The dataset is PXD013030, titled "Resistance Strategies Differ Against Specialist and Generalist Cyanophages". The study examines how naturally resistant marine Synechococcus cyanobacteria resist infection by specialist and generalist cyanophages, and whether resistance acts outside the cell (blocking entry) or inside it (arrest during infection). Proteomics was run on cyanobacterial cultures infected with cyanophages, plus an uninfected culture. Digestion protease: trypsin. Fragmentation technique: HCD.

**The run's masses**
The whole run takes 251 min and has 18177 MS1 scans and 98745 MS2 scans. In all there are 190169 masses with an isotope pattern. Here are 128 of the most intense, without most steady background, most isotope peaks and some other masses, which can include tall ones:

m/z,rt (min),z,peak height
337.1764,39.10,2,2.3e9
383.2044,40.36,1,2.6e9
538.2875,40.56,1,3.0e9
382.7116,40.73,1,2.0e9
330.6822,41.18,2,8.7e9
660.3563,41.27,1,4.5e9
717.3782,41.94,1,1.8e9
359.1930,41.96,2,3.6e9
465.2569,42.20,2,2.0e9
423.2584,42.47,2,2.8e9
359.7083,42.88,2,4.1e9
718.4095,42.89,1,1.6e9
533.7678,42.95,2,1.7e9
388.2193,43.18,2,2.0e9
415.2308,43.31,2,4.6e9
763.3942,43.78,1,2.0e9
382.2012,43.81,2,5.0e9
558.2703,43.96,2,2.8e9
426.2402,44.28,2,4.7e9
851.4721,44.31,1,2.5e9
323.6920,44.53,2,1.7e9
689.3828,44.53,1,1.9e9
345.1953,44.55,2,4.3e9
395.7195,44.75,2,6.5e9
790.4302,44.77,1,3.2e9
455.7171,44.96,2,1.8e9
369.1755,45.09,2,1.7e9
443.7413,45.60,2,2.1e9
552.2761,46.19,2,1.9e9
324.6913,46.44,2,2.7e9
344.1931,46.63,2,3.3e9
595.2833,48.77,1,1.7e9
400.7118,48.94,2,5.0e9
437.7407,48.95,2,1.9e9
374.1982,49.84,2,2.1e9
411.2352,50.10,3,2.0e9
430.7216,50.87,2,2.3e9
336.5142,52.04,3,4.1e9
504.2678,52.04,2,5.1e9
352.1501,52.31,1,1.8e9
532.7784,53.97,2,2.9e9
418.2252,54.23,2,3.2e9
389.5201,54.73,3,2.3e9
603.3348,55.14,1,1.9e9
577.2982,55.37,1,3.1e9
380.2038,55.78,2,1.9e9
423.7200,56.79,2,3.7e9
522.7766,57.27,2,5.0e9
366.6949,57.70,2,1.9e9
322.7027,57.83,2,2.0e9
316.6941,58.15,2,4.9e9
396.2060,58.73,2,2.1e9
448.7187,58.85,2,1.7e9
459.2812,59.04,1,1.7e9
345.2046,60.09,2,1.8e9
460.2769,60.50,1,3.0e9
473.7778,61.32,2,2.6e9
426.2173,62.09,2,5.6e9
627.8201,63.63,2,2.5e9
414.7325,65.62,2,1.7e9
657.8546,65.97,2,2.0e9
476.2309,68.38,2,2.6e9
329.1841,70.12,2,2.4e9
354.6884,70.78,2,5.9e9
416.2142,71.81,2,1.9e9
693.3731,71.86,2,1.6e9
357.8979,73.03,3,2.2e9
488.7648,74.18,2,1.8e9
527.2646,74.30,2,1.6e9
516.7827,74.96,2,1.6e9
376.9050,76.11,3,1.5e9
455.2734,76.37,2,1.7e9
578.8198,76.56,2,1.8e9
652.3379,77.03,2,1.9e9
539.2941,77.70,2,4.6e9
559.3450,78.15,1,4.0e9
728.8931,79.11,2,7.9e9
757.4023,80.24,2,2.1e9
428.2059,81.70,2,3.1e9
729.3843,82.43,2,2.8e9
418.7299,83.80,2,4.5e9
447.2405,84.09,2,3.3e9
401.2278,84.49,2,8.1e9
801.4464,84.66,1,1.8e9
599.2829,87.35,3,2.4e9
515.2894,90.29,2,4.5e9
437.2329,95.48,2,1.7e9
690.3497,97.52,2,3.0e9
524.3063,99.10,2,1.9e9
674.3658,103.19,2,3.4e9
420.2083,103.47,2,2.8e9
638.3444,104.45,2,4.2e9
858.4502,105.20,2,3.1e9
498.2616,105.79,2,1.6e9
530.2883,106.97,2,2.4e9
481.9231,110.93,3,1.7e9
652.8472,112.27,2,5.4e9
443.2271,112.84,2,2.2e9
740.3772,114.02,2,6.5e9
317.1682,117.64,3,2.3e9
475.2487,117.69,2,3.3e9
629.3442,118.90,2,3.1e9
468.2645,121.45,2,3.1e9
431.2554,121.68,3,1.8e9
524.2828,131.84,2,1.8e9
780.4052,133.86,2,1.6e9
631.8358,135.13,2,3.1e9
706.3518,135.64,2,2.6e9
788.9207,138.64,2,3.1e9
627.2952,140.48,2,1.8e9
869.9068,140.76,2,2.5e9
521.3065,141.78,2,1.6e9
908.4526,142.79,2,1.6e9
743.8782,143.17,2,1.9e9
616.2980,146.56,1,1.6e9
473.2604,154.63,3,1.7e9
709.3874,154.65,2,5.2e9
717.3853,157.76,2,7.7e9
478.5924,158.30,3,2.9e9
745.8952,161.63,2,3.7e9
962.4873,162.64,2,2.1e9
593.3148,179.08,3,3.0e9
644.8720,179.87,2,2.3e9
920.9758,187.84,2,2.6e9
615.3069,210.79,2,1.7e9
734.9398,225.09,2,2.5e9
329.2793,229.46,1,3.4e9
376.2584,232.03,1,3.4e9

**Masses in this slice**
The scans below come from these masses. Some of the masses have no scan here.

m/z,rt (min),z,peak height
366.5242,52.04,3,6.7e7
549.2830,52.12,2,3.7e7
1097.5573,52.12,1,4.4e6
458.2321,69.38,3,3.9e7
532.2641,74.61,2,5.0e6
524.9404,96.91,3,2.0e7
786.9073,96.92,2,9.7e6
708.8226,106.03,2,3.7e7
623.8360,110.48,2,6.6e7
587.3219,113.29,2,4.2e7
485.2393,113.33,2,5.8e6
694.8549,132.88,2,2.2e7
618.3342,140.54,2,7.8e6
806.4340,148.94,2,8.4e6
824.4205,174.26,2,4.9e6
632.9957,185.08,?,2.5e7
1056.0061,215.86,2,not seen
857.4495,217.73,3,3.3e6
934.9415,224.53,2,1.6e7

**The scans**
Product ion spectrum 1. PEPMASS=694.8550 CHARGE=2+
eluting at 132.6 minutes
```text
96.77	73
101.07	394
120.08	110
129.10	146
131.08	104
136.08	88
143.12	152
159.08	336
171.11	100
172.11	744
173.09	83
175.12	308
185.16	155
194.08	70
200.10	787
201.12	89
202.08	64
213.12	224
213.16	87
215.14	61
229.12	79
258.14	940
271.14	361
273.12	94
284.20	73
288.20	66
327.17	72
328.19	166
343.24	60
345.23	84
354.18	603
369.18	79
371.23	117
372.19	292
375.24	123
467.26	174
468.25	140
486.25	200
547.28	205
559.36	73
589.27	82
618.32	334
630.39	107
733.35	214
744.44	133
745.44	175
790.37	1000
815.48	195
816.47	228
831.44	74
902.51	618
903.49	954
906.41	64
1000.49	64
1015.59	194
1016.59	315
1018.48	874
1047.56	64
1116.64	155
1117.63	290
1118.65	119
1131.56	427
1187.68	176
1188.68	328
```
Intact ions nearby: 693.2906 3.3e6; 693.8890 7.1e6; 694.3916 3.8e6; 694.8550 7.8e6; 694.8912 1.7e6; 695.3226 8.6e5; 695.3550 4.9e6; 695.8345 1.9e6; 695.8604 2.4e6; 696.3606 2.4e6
First choice: SAVIDLGDAGDVTR 0.99
Ion assignments:
131.08,a(2)
159.08,b(2)
175.12,y(1)
258.14,b(3)
284.20,int. AVI
328.19,int. VID
343.24,a(4)
371.23,b(4)
375.24,y(3)
486.25,b(5)
547.28,y(5)
618.32,y(6)
733.35,y(7)
790.37,y(8)
1018.48,y(10)
1131.56,y(11)

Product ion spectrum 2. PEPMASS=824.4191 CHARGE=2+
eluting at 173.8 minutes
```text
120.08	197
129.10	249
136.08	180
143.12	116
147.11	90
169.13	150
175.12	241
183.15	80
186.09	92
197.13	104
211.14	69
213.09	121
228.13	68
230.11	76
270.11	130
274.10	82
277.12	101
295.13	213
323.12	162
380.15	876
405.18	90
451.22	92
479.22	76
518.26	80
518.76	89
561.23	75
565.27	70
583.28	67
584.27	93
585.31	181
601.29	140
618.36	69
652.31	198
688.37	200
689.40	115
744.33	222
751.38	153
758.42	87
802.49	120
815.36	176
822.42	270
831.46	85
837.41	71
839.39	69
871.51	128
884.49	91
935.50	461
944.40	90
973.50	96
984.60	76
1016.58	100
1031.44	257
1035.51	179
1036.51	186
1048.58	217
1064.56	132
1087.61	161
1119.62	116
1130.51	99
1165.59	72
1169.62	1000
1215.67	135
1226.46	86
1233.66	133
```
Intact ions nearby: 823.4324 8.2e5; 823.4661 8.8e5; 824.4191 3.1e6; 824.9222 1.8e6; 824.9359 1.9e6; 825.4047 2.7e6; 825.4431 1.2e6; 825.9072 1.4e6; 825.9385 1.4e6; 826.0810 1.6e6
First choice: DPGYQADVIAGISSVR 0.90
Ion assignments:
136.08,Imm-Y
175.12,y(1)
213.09,b(2)
270.11,b(3)
561.23,b(5)
618.36,y(6)
689.40,y(7)
802.49,y(8)
1016.58,y(10)
1087.61,y(11)
1215.67,y(12)

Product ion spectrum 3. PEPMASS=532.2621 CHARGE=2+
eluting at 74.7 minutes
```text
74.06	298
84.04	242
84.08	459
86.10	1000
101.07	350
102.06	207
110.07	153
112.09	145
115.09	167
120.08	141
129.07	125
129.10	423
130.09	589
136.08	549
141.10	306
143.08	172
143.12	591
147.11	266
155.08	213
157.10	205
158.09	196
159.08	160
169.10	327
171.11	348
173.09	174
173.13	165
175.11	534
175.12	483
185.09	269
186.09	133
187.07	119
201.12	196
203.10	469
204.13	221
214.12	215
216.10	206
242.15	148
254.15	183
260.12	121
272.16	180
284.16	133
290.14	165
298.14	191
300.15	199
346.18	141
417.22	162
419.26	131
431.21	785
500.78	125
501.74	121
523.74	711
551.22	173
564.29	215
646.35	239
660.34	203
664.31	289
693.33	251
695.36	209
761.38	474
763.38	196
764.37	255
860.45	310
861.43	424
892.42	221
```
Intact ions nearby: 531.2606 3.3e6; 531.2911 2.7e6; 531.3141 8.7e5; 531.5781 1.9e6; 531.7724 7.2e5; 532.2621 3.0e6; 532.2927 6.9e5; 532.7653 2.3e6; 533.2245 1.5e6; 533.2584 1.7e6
First choice: TTPAEFAGGGR 0.99
Ion assignments:
74.06,a(1)
84.04,Imm-E-18
102.06,Imm-E
112.09,Imm-R-17
120.08,Imm-F
158.09,y(1)-17
175.11,a(2)
175.12,y(1)
185.09,b(2)-18
186.09,int. AGG
203.10,b(2)
272.16,a(3)
298.14,int. PAE
300.15,b(3)
346.18,y(4)
417.22,y(5)
431.21,y(9)(2+)
523.74,prec-17(2+)
564.29,y(6)
693.33,y(7)
764.37,y(8)
861.43,y(9)

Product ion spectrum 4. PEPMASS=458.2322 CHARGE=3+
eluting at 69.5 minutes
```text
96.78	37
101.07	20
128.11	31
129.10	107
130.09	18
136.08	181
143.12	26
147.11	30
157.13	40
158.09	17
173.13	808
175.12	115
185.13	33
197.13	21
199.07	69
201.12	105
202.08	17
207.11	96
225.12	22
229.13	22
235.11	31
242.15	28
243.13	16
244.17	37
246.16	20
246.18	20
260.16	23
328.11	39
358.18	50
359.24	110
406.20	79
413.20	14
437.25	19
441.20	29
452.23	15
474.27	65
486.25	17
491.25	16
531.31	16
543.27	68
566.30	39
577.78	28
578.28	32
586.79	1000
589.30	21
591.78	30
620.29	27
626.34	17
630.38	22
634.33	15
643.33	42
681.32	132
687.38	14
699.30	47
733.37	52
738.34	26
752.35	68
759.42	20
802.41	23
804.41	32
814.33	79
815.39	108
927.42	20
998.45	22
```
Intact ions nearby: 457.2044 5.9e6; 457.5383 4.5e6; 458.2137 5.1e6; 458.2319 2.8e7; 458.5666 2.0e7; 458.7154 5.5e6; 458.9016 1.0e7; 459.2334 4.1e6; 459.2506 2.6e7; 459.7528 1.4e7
First choice: SLSNRPEDDIAR 0.99
Ion assignments:
157.13,int. IA-28
158.09,y(1)-17
173.13,a(2)
175.12,y(1)
185.13,int. IA
201.12,b(2)
202.08,int. SN
229.13,y(2)-17
246.16,y(2)
260.16,a(3)
358.18,int. SNR
359.24,y(3)
452.23,prec-18(3+)
474.27,y(4)
486.25,y(8)(2+)
543.27,y(9)(2+)
577.78,y(10)-18(2+)
578.28,y(10)-17(2+)
586.79,y(10)(2+)
589.30,y(5)
634.33,y(11)-18(2+)
643.33,y(11)(2+)
815.39,y(7)

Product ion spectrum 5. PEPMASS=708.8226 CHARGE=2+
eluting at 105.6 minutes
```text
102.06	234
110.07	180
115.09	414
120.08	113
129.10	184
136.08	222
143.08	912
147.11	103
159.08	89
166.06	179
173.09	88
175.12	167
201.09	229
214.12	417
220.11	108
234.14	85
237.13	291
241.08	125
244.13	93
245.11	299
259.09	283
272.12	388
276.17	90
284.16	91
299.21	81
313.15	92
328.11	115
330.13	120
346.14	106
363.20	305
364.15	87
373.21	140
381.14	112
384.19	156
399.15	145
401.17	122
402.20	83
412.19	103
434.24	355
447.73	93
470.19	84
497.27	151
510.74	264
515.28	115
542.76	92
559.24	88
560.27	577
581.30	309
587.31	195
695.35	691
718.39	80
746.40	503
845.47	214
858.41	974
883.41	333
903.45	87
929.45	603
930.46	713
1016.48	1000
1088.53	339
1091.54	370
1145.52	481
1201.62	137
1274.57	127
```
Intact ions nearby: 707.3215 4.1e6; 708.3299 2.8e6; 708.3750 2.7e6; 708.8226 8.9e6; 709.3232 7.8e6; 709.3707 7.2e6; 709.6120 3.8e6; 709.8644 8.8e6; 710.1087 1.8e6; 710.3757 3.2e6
First choice: AAEESAYNFASTR 0.99
Ion assignments:
102.06,Imm-E
115.09,a(2)
120.08,Imm-F
136.08,Imm-Y
143.08,b(2)
159.08,int. SA
173.09,int. AE-28
175.12,y(1)
201.09,int. AE
241.08,int. EE-18
244.13,a(3)
259.09,int. EE
272.12,b(3)
276.17,y(2)
330.13,int. AEE
363.20,y(3)
401.17,b(4)
434.24,y(4)
470.19,b(5)-18
559.24,b(6)
581.30,y(5)
695.35,y(6)
858.41,y(7)
929.45,y(8)
1016.48,y(9)
1145.52,y(10)
1274.57,y(11)

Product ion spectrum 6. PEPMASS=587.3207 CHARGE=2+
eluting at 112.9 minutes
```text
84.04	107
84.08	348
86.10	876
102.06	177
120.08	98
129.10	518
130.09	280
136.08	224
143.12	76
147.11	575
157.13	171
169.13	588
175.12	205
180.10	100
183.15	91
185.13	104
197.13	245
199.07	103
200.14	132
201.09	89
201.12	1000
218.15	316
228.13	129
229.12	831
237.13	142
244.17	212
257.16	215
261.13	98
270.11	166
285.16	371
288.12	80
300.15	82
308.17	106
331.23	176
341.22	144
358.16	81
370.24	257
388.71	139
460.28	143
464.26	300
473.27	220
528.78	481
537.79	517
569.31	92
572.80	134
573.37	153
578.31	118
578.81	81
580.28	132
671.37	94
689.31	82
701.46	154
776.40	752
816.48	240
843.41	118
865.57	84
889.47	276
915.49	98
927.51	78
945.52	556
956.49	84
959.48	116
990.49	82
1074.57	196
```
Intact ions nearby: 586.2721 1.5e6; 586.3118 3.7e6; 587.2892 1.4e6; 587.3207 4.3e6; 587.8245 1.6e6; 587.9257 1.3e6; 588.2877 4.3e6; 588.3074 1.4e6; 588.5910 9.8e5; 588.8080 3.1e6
First choice: VEEDKLELAK 0.99
Ion assignments:
84.04,Imm-E-18
84.08,Imm-K-17
86.10,Imm-L/I
102.06,Imm-E
129.10,y(1)-18
130.09,y(1)-17
147.11,y(1)
157.13,int. LA-28
185.13,int. LA
200.14,y(2)-18
201.12,a(2)
218.15,y(2)
229.12,b(2)
331.23,y(3)
358.16,b(3)
460.28,y(4)
464.26,y(8)-18(2+)
473.27,y(8)(2+)
528.78,y(9)-18(2+)
537.79,y(9)(2+)
578.31,prec-18(2+)
578.81,prec-17(2+)
701.46,y(6)
816.48,y(7)
843.41,b(7)
927.51,y(8)-18
945.52,y(8)
956.49,b(8)
1074.57,y(9)

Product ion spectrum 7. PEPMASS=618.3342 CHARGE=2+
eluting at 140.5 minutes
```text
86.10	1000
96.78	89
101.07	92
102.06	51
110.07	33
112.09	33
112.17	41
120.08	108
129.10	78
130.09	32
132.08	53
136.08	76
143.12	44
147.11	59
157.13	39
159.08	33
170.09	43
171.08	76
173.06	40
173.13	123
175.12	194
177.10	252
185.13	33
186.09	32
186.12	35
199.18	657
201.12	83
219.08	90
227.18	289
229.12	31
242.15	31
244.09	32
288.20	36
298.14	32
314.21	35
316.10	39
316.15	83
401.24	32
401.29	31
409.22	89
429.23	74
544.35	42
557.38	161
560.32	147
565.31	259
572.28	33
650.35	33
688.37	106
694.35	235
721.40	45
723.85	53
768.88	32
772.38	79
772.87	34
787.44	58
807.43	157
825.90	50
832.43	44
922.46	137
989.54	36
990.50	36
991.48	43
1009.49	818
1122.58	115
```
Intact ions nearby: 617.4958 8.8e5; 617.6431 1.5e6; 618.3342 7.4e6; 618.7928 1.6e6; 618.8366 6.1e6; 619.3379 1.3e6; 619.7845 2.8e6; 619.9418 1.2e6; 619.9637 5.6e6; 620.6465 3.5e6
First choice: ILSDLEGVAYR 0.99
Ion assignments:
86.10,Imm-L/I
102.06,Imm-E
112.09,Imm-R-17
136.08,Imm-Y
173.13,int. LS-28
175.12,y(1)
199.18,a(2)
201.12,int. LS
227.18,b(2)
229.12,int. DL
298.14,int. LSD-18
314.21,b(3)
316.15,int. LSD
401.24,a(4)
409.22,y(3)
429.23,b(4)
565.31,y(5)
694.35,y(6)
807.43,y(7)
922.46,y(8)
991.48,y(9)-18
1009.49,y(9)
1122.58,y(10)

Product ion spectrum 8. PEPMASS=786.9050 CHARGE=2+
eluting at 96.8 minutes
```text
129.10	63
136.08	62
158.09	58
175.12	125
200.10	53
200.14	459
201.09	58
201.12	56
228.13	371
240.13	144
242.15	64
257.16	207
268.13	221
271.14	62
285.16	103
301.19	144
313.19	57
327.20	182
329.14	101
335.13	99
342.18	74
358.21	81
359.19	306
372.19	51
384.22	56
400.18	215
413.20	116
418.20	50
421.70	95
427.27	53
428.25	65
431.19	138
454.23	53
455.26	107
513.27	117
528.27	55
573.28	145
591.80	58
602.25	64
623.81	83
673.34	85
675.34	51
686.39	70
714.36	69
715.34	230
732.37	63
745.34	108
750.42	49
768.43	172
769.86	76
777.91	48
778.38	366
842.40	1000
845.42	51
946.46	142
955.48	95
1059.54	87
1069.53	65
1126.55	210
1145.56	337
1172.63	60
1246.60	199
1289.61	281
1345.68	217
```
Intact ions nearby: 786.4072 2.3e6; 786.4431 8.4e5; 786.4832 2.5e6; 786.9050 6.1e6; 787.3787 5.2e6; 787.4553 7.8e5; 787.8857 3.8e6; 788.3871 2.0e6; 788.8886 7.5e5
First choice: (+57.02)-AVVTPTWKEEAER 0.25
Ion assignments:
158.09,y(1)-17
175.12,y(1)
200.14,a(2)
228.13,b(2)
327.20,b(3)
372.19,y(6)-18(2+)
428.25,b(4)
573.28,y(9)(2+)
623.81,y(10)(2+)
673.34,y(11)(2+)
714.36,y(12)-17(2+)
1145.56,y(9)
1246.60,y(10)
1345.68,y(11)

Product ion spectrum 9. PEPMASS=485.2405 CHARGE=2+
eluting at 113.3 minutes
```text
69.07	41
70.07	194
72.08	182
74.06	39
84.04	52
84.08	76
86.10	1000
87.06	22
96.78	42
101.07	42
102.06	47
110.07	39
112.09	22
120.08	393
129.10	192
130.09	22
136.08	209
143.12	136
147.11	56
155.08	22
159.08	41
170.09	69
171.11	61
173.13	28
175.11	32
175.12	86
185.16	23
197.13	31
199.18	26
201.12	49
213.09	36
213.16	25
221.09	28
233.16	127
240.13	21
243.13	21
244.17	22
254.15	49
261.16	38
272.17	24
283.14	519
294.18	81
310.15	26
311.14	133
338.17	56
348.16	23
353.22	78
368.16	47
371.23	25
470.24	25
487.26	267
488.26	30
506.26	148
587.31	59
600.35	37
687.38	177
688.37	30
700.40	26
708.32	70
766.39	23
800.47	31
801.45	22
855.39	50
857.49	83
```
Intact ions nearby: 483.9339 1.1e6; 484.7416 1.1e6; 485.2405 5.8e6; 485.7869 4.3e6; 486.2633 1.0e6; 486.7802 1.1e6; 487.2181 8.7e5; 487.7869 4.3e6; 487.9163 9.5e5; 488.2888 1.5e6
First choice: IFSDPDFK isolated at M+1 0.70
Ion assignments:
70.07,Imm-P
84.08,Imm-K-17
86.10,Imm-L/I
120.08,Imm-F
129.10,y(1)-18
130.09,y(1)-17
147.11,y(1)
233.16,a(2)
261.16,b(2)
294.18,y(2)
506.26,y(4)
708.32,y(6)
855.39,y(7)

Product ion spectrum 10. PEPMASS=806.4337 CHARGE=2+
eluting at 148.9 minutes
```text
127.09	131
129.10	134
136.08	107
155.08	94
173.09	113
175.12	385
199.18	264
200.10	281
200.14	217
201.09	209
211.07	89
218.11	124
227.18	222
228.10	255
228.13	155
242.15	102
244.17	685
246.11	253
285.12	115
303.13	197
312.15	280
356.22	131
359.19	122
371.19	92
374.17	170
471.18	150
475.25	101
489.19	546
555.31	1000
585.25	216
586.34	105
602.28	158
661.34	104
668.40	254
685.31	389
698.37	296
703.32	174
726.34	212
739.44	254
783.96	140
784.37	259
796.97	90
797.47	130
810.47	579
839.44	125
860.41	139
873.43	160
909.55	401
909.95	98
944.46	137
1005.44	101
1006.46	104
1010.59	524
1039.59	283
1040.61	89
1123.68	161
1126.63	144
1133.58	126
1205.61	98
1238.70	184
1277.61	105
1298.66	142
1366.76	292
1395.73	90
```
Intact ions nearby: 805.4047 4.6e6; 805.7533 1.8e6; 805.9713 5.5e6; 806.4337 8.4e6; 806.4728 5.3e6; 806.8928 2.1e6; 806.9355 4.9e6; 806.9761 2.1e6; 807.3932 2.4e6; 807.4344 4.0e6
First choice: (+57.02)-STGADLTVAALPVDPK 0.70
Ion assignments:
129.10,y(1)-18
218.11,a(2)
228.10,b(2)-18
242.15,int. VAA
244.17,y(2)
246.11,b(2)
285.12,b(3)-18
303.13,b(3)
312.15,int. PVD
359.19,y(3)
374.17,b(4)
471.18,b(5)-18
489.19,b(5)
555.31,y(5)
602.28,b(6)
668.40,y(6)
685.31,b(7)-18
703.32,b(7)
739.44,y(7)
810.47,y(8)
873.43,b(9)
909.55,y(9)
944.46,b(10)
1010.59,y(10)
1123.68,y(11)
1238.70,y(12)
1366.76,y(14)

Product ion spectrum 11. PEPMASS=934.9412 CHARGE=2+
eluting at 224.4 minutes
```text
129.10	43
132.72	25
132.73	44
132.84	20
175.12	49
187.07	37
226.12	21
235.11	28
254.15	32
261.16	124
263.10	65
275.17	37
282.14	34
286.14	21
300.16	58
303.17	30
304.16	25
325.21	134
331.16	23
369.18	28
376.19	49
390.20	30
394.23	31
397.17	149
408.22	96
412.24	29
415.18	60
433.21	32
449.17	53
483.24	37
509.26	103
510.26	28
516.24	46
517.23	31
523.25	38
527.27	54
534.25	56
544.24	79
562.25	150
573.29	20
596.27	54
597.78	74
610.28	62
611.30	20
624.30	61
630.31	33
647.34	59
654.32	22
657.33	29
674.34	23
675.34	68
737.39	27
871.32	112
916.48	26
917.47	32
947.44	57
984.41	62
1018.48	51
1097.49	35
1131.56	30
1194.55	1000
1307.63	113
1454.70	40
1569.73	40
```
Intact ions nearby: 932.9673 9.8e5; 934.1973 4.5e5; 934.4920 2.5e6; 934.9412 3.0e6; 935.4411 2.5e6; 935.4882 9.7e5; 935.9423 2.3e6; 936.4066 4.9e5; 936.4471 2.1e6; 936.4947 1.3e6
First choice: EGIDFLPLIC(+57.02)DYEER 0.99
Ion assignments:
175.12,y(1)
187.07,b(2)
235.11,int. DF-28
263.10,int. DF
282.14,b(3)-18
286.14,int. GID
300.16,b(3)
304.16,y(2)
376.19,int. IDF
397.17,b(4)-18
415.18,b(4)
433.21,y(3)
534.25,a(5)
544.24,b(5)-18
562.25,b(5)
596.27,y(4)
597.78,y(9)(2+)
647.34,a(6)
654.32,y(10)(2+)
657.33,b(6)-18
675.34,b(6)
871.32,y(6)
984.41,y(7)
1097.49,y(8)
1194.55,y(9)
1307.63,y(10)
1454.70,y(11)
1569.73,y(12)

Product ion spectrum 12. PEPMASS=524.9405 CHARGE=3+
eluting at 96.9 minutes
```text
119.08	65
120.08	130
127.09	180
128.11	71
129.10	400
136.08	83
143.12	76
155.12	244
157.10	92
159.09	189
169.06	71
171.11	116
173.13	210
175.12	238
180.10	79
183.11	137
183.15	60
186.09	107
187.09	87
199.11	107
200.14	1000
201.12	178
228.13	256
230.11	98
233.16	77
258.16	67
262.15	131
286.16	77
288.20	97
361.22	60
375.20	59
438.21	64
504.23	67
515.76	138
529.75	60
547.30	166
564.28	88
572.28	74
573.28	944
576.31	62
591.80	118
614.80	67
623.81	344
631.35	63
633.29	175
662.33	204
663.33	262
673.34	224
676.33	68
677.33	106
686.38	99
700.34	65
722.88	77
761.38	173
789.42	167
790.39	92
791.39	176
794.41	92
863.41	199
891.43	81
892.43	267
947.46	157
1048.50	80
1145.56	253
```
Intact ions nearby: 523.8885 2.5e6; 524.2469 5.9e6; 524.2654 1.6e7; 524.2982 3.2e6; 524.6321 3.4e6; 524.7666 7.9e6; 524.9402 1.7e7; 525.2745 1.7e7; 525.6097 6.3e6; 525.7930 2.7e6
First choice: (+57.02)-AVVTPTWKEEAER 0.80
Ion assignments:
159.09,Imm-W
171.11,int. TP-28
173.13,int. VT-28
175.12,y(1)
183.11,int. VT-18
199.11,int. TP
200.14,a(2)
201.12,int. VT
228.13,b(2)
375.20,y(3)
515.76,y(8)-18(2+)
564.28,y(9)-18(2+)
573.28,y(9)(2+)
614.80,y(10)-18(2+)
623.81,y(10)(2+)
633.29,y(5)
673.34,y(11)(2+)
722.88,y(12)(2+)
761.38,y(6)
794.41,b(7)-18
947.46,y(7)
1048.50,y(8)
1145.56,y(9)

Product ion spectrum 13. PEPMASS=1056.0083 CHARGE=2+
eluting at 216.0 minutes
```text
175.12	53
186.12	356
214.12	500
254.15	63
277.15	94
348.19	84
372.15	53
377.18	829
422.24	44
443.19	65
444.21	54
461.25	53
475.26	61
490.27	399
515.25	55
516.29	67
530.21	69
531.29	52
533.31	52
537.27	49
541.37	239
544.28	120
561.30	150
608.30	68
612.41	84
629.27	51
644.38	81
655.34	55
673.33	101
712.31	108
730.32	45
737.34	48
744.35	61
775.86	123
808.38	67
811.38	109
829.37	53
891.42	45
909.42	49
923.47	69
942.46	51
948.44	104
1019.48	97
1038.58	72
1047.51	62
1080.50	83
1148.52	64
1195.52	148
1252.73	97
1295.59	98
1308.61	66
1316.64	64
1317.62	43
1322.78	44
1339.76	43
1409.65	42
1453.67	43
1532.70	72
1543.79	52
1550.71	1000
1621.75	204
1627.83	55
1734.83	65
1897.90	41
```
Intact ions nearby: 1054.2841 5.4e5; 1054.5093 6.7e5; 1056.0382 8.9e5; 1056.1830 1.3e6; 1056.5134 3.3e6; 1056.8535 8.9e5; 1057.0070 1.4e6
First choice: no reliable match

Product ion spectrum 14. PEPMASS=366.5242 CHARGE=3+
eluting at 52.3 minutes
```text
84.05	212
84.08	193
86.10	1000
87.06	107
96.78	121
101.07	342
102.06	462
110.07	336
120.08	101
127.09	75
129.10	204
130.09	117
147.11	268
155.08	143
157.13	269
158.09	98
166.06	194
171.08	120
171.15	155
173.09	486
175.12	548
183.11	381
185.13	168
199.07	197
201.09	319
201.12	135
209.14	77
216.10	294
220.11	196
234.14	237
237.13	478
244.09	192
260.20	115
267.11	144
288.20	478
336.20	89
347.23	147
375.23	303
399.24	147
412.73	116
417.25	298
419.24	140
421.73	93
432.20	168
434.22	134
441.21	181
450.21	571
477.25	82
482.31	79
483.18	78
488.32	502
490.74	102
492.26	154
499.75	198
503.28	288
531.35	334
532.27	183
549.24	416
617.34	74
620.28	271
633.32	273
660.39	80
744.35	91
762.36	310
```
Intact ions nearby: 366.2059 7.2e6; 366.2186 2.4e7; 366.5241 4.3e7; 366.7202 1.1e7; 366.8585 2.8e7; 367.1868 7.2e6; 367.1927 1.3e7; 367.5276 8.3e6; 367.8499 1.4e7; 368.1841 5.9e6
First choice: VVHETDELR 0.99
Ion assignments:
84.05,Imm-E-18
86.10,Imm-L/I
102.06,Imm-E
110.07,Imm-H
158.09,y(1)-17
171.15,a(2)
175.12,y(1)
288.20,y(2)
336.20,b(3)
399.24,y(3)-18
417.25,y(3)
441.21,y(7)-18(2+)
450.21,y(7)(2+)
483.18,int. HETD
490.74,y(8)-18(2+)
499.75,y(8)(2+)
532.27,y(4)
633.32,y(5)
744.35,y(6)-18
762.36,y(6)

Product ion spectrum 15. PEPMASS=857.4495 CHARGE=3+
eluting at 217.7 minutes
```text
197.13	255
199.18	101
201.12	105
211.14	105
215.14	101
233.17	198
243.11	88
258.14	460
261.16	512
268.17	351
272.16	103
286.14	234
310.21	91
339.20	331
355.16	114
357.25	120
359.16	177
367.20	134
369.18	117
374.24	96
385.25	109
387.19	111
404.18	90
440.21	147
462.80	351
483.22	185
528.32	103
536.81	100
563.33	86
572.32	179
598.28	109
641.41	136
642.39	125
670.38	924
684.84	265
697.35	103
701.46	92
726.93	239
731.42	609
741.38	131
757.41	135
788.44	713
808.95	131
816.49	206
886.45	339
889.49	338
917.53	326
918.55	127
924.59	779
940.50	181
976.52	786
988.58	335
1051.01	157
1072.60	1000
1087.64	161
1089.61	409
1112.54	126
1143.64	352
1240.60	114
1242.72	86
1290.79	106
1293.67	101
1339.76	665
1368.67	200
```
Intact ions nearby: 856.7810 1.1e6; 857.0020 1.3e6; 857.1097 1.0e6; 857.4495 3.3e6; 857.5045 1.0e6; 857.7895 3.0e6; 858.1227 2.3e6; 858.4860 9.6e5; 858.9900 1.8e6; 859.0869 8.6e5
First choice: ITGISGLDEPEQQLLSTGPAAAVFR 0.90
Ion assignments:
197.13,b(2)-18
215.14,b(2)
258.14,int. GIS
272.16,b(3)
286.14,int. GLD
355.16,int. PEQ
357.25,a(4)
385.25,b(4)
483.22,int. PEQQ
563.33,y(5)
642.39,b(7)
731.42,y(7)
757.41,b(8)
788.44,y(8)
886.45,b(9)
889.49,y(9)
976.52,y(10)
1089.61,y(11)
1112.54,b(11)
1240.60,b(12)
1368.67,b(13)

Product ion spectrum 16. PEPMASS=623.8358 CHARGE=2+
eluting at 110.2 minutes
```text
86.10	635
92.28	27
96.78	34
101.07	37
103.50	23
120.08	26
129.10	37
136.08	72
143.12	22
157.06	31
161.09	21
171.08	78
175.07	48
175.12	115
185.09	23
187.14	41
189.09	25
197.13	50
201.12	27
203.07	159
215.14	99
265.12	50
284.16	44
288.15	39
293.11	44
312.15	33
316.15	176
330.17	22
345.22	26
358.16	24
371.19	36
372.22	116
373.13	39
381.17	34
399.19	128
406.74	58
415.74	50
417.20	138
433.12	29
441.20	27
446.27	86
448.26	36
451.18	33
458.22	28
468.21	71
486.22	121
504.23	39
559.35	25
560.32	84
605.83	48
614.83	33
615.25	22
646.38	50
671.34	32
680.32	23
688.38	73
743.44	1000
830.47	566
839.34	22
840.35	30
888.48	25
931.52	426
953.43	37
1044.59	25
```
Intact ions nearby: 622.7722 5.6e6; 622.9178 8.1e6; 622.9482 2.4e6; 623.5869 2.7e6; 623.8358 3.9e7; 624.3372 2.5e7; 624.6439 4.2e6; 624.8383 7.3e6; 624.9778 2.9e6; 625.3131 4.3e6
First choice: SDLTSPSITAVR 0.99
Ion assignments:
86.10,Imm-L/I
161.09,int. TS-28
171.08,int. TS-18
175.07,a(2)
175.12,y(1)
185.09,int. SP
187.14,int. LT-28
189.09,int. TS
197.13,int. LT-18
201.12,int. SI
203.07,b(2)
215.14,int. LT
288.15,a(3)
312.15,int. DLT-18
316.15,b(3)
330.17,int. DLT
345.22,y(3)
372.22,y(7)(2+)
399.19,b(4)-18
406.74,y(8)-18(2+)
415.74,y(8)(2+)
417.20,b(4)
446.27,y(4)
486.22,b(5)-18
504.23,b(5)
559.35,y(5)
614.83,prec-18(2+)
646.38,y(6)
743.44,y(7)
830.47,y(8)
931.52,y(9)

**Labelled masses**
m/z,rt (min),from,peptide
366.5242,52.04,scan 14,VVHETDELR
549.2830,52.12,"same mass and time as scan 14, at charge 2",VVHETDELR
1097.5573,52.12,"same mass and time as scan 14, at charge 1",VVHETDELR
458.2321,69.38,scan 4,SLSNRPEDDIAR
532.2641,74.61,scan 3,TTPAEFAGGGR
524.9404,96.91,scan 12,(+57.02)-AVVTPTWKEEAER (uncertain)
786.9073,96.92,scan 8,(+57.02)-AVVTPTWKEEAER (only a guess)
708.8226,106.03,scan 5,AAEESAYNFASTR
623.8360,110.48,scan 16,SDLTSPSITAVR
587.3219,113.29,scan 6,VEEDKLELAK
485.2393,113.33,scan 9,IFSDPDFK isolated at M+1 (uncertain)
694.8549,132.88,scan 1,SAVIDLGDAGDVTR
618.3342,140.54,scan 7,ILSDLEGVAYR
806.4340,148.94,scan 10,(+57.02)-STGADLTVAALPVDPK (uncertain)
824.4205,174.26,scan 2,DPGYQADVIAGISSVR
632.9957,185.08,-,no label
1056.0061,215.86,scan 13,no label
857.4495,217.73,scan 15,ITGISGLDEPEQQLLSTGPAAAVFR
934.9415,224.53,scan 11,EGIDFLPLIC(+57.02)DYEER